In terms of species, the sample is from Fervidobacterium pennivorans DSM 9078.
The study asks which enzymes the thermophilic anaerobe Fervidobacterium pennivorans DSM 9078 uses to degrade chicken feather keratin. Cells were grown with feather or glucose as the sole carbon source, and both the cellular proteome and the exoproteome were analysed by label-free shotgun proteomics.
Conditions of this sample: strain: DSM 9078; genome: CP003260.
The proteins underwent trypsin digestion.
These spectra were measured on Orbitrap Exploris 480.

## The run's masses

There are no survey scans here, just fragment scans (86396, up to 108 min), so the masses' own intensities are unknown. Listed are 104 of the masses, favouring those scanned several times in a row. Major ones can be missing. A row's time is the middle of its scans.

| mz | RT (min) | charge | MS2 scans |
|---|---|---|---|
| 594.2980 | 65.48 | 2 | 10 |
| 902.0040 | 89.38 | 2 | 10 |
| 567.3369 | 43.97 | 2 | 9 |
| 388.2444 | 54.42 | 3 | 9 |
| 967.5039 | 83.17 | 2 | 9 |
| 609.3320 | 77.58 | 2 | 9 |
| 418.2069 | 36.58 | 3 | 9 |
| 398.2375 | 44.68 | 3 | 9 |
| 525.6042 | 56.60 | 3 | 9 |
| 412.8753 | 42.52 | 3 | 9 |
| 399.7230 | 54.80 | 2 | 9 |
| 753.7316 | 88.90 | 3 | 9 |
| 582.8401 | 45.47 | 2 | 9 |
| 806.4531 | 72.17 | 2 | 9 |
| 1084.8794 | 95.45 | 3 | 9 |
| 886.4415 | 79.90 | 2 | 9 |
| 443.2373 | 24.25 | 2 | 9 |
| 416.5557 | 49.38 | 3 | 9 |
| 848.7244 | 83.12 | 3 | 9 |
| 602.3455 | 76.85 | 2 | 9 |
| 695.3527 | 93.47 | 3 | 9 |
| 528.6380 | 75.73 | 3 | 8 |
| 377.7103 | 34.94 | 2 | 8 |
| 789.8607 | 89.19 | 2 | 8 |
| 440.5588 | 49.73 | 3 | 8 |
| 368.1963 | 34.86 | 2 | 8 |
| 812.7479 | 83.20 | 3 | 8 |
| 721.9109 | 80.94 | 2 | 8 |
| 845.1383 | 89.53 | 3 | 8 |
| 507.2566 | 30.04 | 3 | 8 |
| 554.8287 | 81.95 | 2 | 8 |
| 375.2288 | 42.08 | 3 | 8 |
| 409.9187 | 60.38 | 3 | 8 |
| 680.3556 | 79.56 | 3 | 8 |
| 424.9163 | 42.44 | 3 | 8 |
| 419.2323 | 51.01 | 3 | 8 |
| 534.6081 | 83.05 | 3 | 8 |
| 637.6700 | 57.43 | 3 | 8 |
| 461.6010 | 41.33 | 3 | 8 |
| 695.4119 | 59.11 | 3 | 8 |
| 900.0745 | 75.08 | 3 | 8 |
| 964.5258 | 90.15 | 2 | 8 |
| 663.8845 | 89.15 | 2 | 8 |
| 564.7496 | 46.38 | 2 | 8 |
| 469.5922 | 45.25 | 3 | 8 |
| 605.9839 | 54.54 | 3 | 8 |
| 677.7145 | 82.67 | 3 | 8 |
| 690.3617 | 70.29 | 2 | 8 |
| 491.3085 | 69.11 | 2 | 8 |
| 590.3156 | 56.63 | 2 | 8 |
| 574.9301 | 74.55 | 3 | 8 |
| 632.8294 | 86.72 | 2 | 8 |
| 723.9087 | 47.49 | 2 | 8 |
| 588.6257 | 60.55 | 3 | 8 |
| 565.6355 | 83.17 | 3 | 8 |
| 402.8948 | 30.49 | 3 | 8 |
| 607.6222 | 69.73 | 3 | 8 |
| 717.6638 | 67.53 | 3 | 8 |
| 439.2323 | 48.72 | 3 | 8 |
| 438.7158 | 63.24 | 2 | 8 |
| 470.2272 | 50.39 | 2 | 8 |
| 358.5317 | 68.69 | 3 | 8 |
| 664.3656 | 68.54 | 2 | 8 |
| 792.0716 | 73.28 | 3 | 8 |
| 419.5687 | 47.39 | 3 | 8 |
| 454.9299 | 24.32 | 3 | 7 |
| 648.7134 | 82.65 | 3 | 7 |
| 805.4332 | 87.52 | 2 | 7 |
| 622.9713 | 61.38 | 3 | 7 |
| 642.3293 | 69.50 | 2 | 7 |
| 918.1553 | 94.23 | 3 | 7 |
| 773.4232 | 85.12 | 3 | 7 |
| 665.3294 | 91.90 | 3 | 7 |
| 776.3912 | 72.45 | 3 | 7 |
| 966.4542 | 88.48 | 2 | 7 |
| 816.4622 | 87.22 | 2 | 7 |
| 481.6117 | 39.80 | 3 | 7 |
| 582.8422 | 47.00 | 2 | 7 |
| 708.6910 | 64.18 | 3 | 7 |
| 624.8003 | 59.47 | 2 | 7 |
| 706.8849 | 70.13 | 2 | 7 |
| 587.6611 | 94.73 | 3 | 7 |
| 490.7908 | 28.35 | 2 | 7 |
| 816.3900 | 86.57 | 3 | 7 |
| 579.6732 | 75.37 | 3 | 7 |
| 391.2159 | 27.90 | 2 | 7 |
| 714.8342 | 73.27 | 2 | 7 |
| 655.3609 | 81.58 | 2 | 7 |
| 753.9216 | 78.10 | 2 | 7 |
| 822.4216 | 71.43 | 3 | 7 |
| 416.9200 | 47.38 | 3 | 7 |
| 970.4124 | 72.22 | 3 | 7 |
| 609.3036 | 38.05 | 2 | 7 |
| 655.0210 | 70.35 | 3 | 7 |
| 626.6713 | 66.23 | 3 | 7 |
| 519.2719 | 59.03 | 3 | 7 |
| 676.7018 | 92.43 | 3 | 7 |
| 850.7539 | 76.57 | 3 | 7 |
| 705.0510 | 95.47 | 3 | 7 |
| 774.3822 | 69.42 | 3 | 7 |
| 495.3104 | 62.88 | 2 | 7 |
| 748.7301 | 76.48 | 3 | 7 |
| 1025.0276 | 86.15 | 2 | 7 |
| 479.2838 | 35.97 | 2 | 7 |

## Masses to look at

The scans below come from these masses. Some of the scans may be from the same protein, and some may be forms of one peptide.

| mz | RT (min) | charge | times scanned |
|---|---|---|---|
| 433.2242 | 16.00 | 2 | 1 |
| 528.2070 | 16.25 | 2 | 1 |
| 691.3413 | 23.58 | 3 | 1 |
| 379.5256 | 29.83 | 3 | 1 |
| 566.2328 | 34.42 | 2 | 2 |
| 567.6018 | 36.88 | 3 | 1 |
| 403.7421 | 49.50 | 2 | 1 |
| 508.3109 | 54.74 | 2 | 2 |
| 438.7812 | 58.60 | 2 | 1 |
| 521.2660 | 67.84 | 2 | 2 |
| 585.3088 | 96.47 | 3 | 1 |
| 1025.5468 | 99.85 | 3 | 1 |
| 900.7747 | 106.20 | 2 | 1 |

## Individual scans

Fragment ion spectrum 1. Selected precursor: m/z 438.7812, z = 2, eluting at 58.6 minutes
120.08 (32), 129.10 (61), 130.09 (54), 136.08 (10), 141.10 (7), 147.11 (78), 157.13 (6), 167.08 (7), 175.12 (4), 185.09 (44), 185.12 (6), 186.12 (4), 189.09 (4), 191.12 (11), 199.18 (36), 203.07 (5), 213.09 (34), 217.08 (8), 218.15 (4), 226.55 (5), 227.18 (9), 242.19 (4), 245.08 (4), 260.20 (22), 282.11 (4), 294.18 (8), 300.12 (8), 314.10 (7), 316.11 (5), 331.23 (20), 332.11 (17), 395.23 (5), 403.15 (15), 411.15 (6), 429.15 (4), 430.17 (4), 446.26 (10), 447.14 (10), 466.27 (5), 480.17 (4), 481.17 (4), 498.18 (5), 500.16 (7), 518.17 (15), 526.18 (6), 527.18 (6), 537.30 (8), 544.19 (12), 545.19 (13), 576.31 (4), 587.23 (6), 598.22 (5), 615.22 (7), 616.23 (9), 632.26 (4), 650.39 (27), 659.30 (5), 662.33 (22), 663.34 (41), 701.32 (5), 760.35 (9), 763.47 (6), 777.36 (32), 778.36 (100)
Assigned peaks: 147.11 is y1 | 294.18 is y2 | 395.23 is y3 | 466.27 is y4 | 537.30 is y5 | 650.39 is y6 | 763.47 is y7 | 227.18 is b2 | 129.10 is y1-H2O | 130.09 is y1-NH3 | 199.18 is a2 | 120.08 is immonium F
Proposed peptide: IILAATFK
Certainty: near certain, 98%
Protein: Polymerase/histidinol phosphatase N-terminal domain-containing protein (Ferpe_0423, H9UAM0)

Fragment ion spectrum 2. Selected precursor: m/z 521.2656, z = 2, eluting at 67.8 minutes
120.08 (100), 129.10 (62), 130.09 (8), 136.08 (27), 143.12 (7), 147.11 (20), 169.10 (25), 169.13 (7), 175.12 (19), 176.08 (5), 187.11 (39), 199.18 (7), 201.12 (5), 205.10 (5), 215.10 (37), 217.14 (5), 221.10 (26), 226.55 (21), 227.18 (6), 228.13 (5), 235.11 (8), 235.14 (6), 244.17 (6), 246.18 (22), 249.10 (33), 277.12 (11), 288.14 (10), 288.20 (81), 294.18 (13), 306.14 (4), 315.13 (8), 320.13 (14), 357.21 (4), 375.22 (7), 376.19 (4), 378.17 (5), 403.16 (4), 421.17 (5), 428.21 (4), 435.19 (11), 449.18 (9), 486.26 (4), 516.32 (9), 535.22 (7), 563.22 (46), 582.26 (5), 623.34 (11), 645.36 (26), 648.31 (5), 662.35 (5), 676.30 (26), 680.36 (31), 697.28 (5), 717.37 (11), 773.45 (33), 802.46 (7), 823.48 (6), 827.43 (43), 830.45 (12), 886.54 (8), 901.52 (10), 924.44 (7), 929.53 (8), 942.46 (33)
Assigned peaks: no assignments
Proposed peptide: unknown

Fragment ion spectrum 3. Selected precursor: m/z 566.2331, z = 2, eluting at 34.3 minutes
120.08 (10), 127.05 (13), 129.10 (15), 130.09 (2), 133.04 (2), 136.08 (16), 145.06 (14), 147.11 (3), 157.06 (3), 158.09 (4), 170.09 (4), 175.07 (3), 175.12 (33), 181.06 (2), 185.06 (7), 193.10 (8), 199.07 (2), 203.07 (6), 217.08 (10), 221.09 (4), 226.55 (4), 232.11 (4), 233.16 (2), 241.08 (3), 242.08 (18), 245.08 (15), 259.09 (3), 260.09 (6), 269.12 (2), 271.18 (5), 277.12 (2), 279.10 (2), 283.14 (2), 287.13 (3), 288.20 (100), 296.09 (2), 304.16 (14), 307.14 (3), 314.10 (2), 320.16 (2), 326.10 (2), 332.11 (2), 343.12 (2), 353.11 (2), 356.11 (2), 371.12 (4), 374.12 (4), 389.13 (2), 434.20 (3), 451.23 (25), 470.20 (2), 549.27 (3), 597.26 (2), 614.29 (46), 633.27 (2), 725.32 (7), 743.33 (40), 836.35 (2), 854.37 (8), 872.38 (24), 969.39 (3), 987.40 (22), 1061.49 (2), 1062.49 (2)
Assigned peaks: 175.12 is y1 | 304.16 is y2 | 451.23 is y3 | 614.29 is y4 | 743.33 is y5 | 872.38 is y6 | 987.40 is y7 | 145.06 is b2 | 260.09 is b3 | 389.13 is b4 | 158.09 is y1-NH3 | 287.13 is y2-NH3 | 434.20 is y3-NH3 | 597.26 is y4-NH3 | 725.32 is y5-H2O | 854.37 is y6-H2O | 969.39 is y7-H2O | 127.05 is b2-H2O | 242.08 is b3-H2O | 371.12 is b4-H2O | 175.07 is internal-SD-CO | 185.06 is internal-SD-H2O | 203.07 is internal-SD | 217.08 is internal-DE-CO | 241.08 is internal-EE-H2O | 245.08 is internal-DE | 259.09 is internal-EE | 277.12 is internal-FE | 314.10 is internal-SDE-H2O | 332.11 is internal-SDE | 356.11 is internal-DEE-H2O | 374.12 is internal-DEE | 120.08 is immonium F | 136.08 is immonium Y
Proposed peptide: GSDEEYFER
Certainty: near certain, 99%
Protein: Polymerase/histidinol phosphatase N-terminal domain-containing protein (Ferpe_0423, H9UAM0)

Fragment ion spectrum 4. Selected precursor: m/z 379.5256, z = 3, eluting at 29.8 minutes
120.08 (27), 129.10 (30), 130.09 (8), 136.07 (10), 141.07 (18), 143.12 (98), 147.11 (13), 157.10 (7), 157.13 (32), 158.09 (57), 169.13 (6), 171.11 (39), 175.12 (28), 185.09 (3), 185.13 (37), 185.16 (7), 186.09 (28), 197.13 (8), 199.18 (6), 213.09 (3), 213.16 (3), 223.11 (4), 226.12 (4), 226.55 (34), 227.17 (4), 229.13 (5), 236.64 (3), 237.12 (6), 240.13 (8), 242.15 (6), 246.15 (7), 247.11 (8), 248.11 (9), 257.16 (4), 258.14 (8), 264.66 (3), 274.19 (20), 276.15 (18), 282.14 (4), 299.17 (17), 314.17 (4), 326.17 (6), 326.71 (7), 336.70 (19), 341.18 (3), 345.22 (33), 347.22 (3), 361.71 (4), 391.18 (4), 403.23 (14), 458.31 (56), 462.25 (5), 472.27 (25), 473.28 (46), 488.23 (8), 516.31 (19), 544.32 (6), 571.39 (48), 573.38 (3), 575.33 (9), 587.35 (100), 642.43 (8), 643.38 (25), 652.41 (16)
Assigned peaks: no assignments
Proposed peptide: no reliable match

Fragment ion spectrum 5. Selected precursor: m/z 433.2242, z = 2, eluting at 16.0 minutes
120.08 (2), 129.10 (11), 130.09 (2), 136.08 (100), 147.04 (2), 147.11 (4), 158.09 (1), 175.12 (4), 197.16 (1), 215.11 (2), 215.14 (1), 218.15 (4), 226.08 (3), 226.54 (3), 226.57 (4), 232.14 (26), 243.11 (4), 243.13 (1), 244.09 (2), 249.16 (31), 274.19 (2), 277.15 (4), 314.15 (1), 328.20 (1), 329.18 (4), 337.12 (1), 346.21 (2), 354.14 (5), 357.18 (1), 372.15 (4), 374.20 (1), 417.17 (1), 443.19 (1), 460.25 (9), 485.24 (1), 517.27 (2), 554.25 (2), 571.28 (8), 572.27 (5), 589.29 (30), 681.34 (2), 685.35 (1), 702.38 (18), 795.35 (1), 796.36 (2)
Assigned peaks: 147.11 is y1 | 218.15 is y2 | 346.21 is y3 | 460.25 is y4 | 589.29 is y5 | 702.38 is y6 | 277.15 is b2 | 129.10 is y1-H2O | 130.09 is y1-NH3 | 328.20 is y3-H2O | 329.18 is y3-NH3 | 571.28 is y5-H2O | 685.35 is y6-NH3 | 249.16 is a2 | 215.11 is internal-NQ-CO | 215.14 is internal-LE-CO | 226.08 is internal-EN-H2O | 243.11 is internal-NQ | 243.13 is internal-LE | 244.09 is internal-EN | 314.15 is internal-NQA | 354.14 is internal-ENQ-H2O | 357.18 is internal-LEN | 372.15 is internal-ENQ | 443.19 is internal-ENQA | 485.24 is internal-LENQ | 136.08 is immonium Y
Proposed peptide: YLENQAK
Certainty: near certain, 99%
Protein: Multisubunit Na+/H+ antiporter, MnhF subunit (Ferpe_2021, H9UEX5)

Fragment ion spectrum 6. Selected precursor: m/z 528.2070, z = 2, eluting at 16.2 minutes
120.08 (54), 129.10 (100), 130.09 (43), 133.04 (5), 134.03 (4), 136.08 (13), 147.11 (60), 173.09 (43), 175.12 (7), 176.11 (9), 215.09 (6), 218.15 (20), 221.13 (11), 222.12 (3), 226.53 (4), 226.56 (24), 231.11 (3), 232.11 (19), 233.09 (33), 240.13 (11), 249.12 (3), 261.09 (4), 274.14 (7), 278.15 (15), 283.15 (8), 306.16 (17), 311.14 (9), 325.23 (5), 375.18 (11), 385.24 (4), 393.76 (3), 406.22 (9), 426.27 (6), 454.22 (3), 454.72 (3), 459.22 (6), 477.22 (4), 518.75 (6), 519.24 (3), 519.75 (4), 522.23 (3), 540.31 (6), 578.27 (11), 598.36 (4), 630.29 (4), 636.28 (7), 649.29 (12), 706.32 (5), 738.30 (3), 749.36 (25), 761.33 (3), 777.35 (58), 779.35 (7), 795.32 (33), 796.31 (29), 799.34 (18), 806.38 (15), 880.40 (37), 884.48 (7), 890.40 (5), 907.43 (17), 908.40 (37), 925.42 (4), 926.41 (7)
Assigned peaks: no assignments
Proposed peptide: no confident match

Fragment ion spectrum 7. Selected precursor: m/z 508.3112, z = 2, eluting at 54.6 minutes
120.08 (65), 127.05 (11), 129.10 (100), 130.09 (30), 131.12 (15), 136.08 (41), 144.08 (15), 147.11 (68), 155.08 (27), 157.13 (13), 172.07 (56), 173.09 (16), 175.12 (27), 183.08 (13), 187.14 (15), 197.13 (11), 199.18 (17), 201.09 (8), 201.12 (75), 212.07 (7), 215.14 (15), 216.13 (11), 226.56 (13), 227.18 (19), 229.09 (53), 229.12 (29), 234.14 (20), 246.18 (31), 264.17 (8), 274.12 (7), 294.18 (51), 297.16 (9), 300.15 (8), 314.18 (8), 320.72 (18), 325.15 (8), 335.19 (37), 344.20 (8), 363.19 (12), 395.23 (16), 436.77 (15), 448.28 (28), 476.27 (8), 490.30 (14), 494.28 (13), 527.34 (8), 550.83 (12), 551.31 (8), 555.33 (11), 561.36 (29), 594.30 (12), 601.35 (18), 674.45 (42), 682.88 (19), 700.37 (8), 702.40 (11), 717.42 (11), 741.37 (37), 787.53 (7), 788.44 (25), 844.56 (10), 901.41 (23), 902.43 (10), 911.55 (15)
Assigned peaks: 147.11 is y1 | 234.14 is y2 | 335.19 is y3 | 448.28 is y4 | 561.36 is y5 | 674.45 is y6 | 787.53 is y7 | 844.56 is y8 | 172.07 is b2 | 229.09 is b3 | 129.10 is y1-H2O | 130.09 is y1-NH3 | 216.13 is y2-H2O | 212.07 is b3-NH3 | 325.15 is b4-NH3 | 551.31 is b6-NH3 | 144.08 is a2
Proposed peptide: NGGILIITSK
Certainty: near certain, 99%
Protein: Polymerase/histidinol phosphatase N-terminal domain-containing protein (Ferpe_0423, H9UAM0)
Probably co-isolated: DLALQISEK/2 at m/z 508.78, with 229.12 is b2 | 300.15 is b3 | 363.19 is y3 | 476.27 is y4 | 717.42 is y6

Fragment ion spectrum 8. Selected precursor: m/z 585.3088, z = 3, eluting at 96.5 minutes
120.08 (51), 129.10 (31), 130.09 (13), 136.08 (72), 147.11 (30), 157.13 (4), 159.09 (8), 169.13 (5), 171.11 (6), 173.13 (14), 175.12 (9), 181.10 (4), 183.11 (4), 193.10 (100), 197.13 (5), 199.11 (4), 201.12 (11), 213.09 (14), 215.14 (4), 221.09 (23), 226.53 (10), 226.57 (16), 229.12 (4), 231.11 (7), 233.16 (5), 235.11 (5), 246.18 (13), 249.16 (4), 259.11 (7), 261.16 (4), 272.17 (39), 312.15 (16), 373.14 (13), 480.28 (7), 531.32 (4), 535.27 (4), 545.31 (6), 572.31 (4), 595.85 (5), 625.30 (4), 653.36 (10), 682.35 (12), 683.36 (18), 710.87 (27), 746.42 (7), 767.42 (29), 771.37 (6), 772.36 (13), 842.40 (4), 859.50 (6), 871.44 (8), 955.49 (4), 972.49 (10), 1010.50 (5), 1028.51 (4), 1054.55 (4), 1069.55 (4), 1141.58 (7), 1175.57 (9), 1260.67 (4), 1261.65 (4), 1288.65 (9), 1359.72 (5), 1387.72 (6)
Assigned peaks: 147.11 is y1 | 246.18 is y2 | 197.13 is y3 2+ | 480.28 is y4 | 531.32 is y9 2+ | 595.85 is y10 2+ | 653.36 is y11 2+ | 710.87 is y12 2+ | 767.42 is y13 2+ | 221.09 is b2 | 1175.57 is b10 | 129.10 is y1-H2O | 130.09 is y1-NH3 | 193.10 is a2 | 201.12 is internal-LD-CO | 229.12 is internal-LD | 235.11 is internal-SF | 120.08 is immonium F | 136.08 is immonium Y
Proposed peptide: GYLDDEVRNIVSFVK
Certainty: near certain, 99%
Protein: Polymerase/histidinol phosphatase N-terminal domain-containing protein (Ferpe_0423, H9UAM0)

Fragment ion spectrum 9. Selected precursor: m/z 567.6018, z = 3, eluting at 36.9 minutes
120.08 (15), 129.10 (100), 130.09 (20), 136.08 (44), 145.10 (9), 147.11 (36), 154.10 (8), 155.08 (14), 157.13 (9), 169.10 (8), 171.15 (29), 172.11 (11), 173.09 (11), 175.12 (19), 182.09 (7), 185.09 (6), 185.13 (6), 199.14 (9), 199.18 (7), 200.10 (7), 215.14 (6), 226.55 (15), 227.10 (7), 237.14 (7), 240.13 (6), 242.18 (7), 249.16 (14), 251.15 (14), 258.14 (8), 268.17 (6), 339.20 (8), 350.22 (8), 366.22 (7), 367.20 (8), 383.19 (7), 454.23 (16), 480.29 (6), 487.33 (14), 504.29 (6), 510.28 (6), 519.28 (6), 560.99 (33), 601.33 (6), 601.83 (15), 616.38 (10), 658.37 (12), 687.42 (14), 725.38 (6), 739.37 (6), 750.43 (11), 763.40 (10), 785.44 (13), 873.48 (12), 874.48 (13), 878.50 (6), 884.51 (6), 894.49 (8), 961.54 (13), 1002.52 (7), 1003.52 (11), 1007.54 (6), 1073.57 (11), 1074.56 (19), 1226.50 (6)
Assigned peaks: 147.11 is y1 | 1226.50 is y10 | 199.14 is b2 | 129.10 is y1-H2O | 130.09 is y1-NH3 | 171.15 is a2 | 136.08 is immonium Y
Proposed peptide: VVYIDQGHSNDYYK
Certainty: toss-up, 60%
Lower-ranked matches: none of these, toss-up, 40%
Protein: Polymerase/histidinol phosphatase N-terminal domain-containing protein (Ferpe_0423, H9UAM0), if the peptide is right
Probably co-isolated: QAAILKAEGEAEAIKR/3 at m/z 566.66, with 175.12 is y1 | 200.10 is b2 | 487.33 is y4 | 616.38 is y5 | 687.42 is y6 | 873.48 is y8 | 1002.52 is y9 | 1073.57 is y10

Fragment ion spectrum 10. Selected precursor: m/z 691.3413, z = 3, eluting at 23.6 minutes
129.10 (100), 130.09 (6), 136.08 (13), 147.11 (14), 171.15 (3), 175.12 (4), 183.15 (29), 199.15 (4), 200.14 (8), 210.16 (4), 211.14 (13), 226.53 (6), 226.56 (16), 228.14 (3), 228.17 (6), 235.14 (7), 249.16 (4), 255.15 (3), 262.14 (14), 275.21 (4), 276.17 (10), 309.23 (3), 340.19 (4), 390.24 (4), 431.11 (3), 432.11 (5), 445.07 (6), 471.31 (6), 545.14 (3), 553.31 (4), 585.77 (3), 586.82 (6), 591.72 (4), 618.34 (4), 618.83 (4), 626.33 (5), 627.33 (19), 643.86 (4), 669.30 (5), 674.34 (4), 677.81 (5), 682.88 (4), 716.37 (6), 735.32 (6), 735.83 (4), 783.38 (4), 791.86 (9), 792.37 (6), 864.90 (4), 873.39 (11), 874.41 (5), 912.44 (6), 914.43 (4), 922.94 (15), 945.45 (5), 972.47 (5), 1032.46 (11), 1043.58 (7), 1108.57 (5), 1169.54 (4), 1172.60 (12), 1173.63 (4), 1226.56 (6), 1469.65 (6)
Assigned peaks: 147.11 is y1 | 262.14 is y2 | 390.24 is y3 | 553.31 is y4 | 716.37 is y5 | 945.45 is y7 | 1032.46 is y8 | 1169.54 is y9 | 1226.56 is y10 | 677.81 is y11 2+ | 1469.65 is y12 | 735.32 is y12 2+ | 791.86 is y13 2+ | 873.39 is y14 2+ | 922.94 is y15 2+ | 972.47 is y16 2+ | 228.17 is b2 | 129.10 is y1-H2O | 130.09 is y1-NH3 | 669.30 is y11-NH3 2+ | 864.90 is y14-NH3 2+ | 914.43 is y15-NH3 2+ | 210.16 is b2-H2O | 211.14 is b2-NH3 | 309.23 is b3-H2O | 136.08 is immonium Y
Proposed peptide: KVVYIDQGHSNDYYKDK
Certainty: near certain, 99%
Protein: Polymerase/histidinol phosphatase N-terminal domain-containing protein (Ferpe_0423, H9UAM0)

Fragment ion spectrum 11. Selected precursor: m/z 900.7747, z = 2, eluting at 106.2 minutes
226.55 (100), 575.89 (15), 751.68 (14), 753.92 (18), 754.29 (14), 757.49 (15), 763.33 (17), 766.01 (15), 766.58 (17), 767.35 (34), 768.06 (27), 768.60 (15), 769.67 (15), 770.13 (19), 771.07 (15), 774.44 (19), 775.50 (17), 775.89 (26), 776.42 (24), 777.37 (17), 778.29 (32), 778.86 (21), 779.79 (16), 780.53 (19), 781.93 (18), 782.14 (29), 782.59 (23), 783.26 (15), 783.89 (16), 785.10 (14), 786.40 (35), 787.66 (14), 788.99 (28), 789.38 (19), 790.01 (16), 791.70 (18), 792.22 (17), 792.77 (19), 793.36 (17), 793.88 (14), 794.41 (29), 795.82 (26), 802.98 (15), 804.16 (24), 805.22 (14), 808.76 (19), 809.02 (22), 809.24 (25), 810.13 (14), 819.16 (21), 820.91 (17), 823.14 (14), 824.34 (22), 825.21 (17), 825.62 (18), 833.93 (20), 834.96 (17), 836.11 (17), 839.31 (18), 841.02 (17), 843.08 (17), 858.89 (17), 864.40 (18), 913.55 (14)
Assigned peaks: no assignments
Proposed peptide: none found

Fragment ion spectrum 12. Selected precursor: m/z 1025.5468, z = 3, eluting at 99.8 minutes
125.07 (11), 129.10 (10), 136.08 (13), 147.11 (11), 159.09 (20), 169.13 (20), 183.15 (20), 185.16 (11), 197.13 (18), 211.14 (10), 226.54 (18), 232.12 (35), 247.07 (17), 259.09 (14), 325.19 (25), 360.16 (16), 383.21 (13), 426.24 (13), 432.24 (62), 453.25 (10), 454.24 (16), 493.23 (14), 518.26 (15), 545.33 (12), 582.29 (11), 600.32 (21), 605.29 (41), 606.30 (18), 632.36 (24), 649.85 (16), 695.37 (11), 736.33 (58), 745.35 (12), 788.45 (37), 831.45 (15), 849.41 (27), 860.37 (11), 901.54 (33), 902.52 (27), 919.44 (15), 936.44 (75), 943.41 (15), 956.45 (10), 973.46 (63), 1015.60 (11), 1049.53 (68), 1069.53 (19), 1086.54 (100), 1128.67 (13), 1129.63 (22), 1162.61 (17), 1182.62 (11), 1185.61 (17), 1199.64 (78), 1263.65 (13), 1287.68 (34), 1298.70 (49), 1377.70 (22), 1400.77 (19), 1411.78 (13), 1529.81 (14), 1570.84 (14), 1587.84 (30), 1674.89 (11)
Assigned peaks: 147.11 is y1 | 432.24 is y4 | 545.33 is y5 | 632.36 is y6 | 788.45 is y8 | 901.54 is y9 | 1128.67 is y11 | 1570.84 is y15 | 493.23 is b4 | 919.44 is b8 | 129.10 is y1-H2O | 159.09 is y3-H2O 2+ | 1162.61 is y23-NH3 2+ | 136.08 is immonium Y
Proposed peptide: YSELIQNASVVNSVEELANILGVSLPTSK
Certainty: very likely, 90%
Protein: Polymerase/histidinol phosphatase N-terminal domain-containing protein (Ferpe_0423, H9UAM0)

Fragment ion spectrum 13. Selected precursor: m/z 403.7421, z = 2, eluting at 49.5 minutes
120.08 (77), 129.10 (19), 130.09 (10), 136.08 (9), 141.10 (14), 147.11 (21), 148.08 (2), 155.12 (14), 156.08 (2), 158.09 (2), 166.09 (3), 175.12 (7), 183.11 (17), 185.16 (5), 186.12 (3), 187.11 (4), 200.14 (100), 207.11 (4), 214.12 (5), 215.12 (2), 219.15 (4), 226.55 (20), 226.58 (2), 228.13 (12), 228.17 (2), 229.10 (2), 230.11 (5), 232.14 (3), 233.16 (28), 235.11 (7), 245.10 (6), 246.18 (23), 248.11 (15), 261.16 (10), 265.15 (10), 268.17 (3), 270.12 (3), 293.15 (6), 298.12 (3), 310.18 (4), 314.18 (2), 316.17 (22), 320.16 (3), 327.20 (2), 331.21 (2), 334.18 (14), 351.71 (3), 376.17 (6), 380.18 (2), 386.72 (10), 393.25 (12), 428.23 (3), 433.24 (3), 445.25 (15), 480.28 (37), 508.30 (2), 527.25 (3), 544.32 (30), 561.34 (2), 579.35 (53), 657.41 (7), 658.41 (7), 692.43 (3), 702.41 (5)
Relative to scan 8, this peptide measures about 947.43 Da lighter. Shared peaks include that scan's y1, y2 and y4. Shifted by that mass: scan 8's b10 to 228.13 (b2 here).
Assigned peaks: 147.11 is y1 | 246.18 is y2 | 393.25 is y3 | 480.28 is y4 | 579.35 is y5 | 692.43 is y6 | 228.13 is b2 | 327.20 is b3 | 129.10 is y1-H2O | 130.09 is y1-NH3 | 228.17 is y2-H2O | 561.34 is y5-H2O | 310.18 is b3-NH3 | 200.14 is a2 | 187.11 is internal-VS | 207.11 is internal-SF-CO | 235.11 is internal-SF | 316.17 is internal-VSF-H2O | 334.18 is internal-VSF | 433.24 is internal-VSFV | 120.08 is immonium F
Proposed peptide: NIVSFVK
Certainty: near certain, 99%
Protein: Polymerase/histidinol phosphatase N-terminal domain-containing protein (Ferpe_0423, H9UAM0)

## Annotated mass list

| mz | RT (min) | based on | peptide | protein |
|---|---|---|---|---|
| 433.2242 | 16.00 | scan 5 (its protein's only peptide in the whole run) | YLENQAK | Multisubunit Na+/H+ antiporter, MnhF subunit (H9UEX5) (rests on one peptide) |
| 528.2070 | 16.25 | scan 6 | unlabelled | - |
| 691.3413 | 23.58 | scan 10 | KVVYIDQGHSNDYYKDK | Polymerase/histidinol phosphatase N-terminal domain-containing protein (H9UAM0) |
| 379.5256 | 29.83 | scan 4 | unlabelled | - |
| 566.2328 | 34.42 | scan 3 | GSDEEYFER | Polymerase/histidinol phosphatase N-terminal domain-containing protein (H9UAM0) |
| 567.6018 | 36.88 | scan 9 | VVYIDQGHSNDYYK (uncertain) | Polymerase/histidinol phosphatase N-terminal domain-containing protein (H9UAM0), if the peptide is right |
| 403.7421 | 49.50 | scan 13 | NIVSFVK | Polymerase/histidinol phosphatase N-terminal domain-containing protein (H9UAM0) |
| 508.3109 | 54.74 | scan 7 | NGGILIITSK | Polymerase/histidinol phosphatase N-terminal domain-containing protein (H9UAM0) |
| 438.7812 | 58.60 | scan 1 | IILAATFK | Polymerase/histidinol phosphatase N-terminal domain-containing protein (H9UAM0) |
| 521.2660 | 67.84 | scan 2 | unlabelled | - |
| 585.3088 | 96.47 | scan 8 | GYLDDEVRNIVSFVK | Polymerase/histidinol phosphatase N-terminal domain-containing protein (H9UAM0) |
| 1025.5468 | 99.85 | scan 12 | YSELIQNASVVNSVEELANILGVSLPTSK | Polymerase/histidinol phosphatase N-terminal domain-containing protein (H9UAM0) |
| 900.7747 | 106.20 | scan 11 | unlabelled | - |

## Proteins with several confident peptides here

- Scans 1, 3, 7, 8, 10, 12 and 13: 7 peptides of Polymerase/histidinol phosphatase N-terminal domain-containing protein (Ferpe_0423, H9UAM0). These scans cover residues 532-569, 576-592, 628-652 and 740-747 of its 781 residues. Scan 9 may belong here too.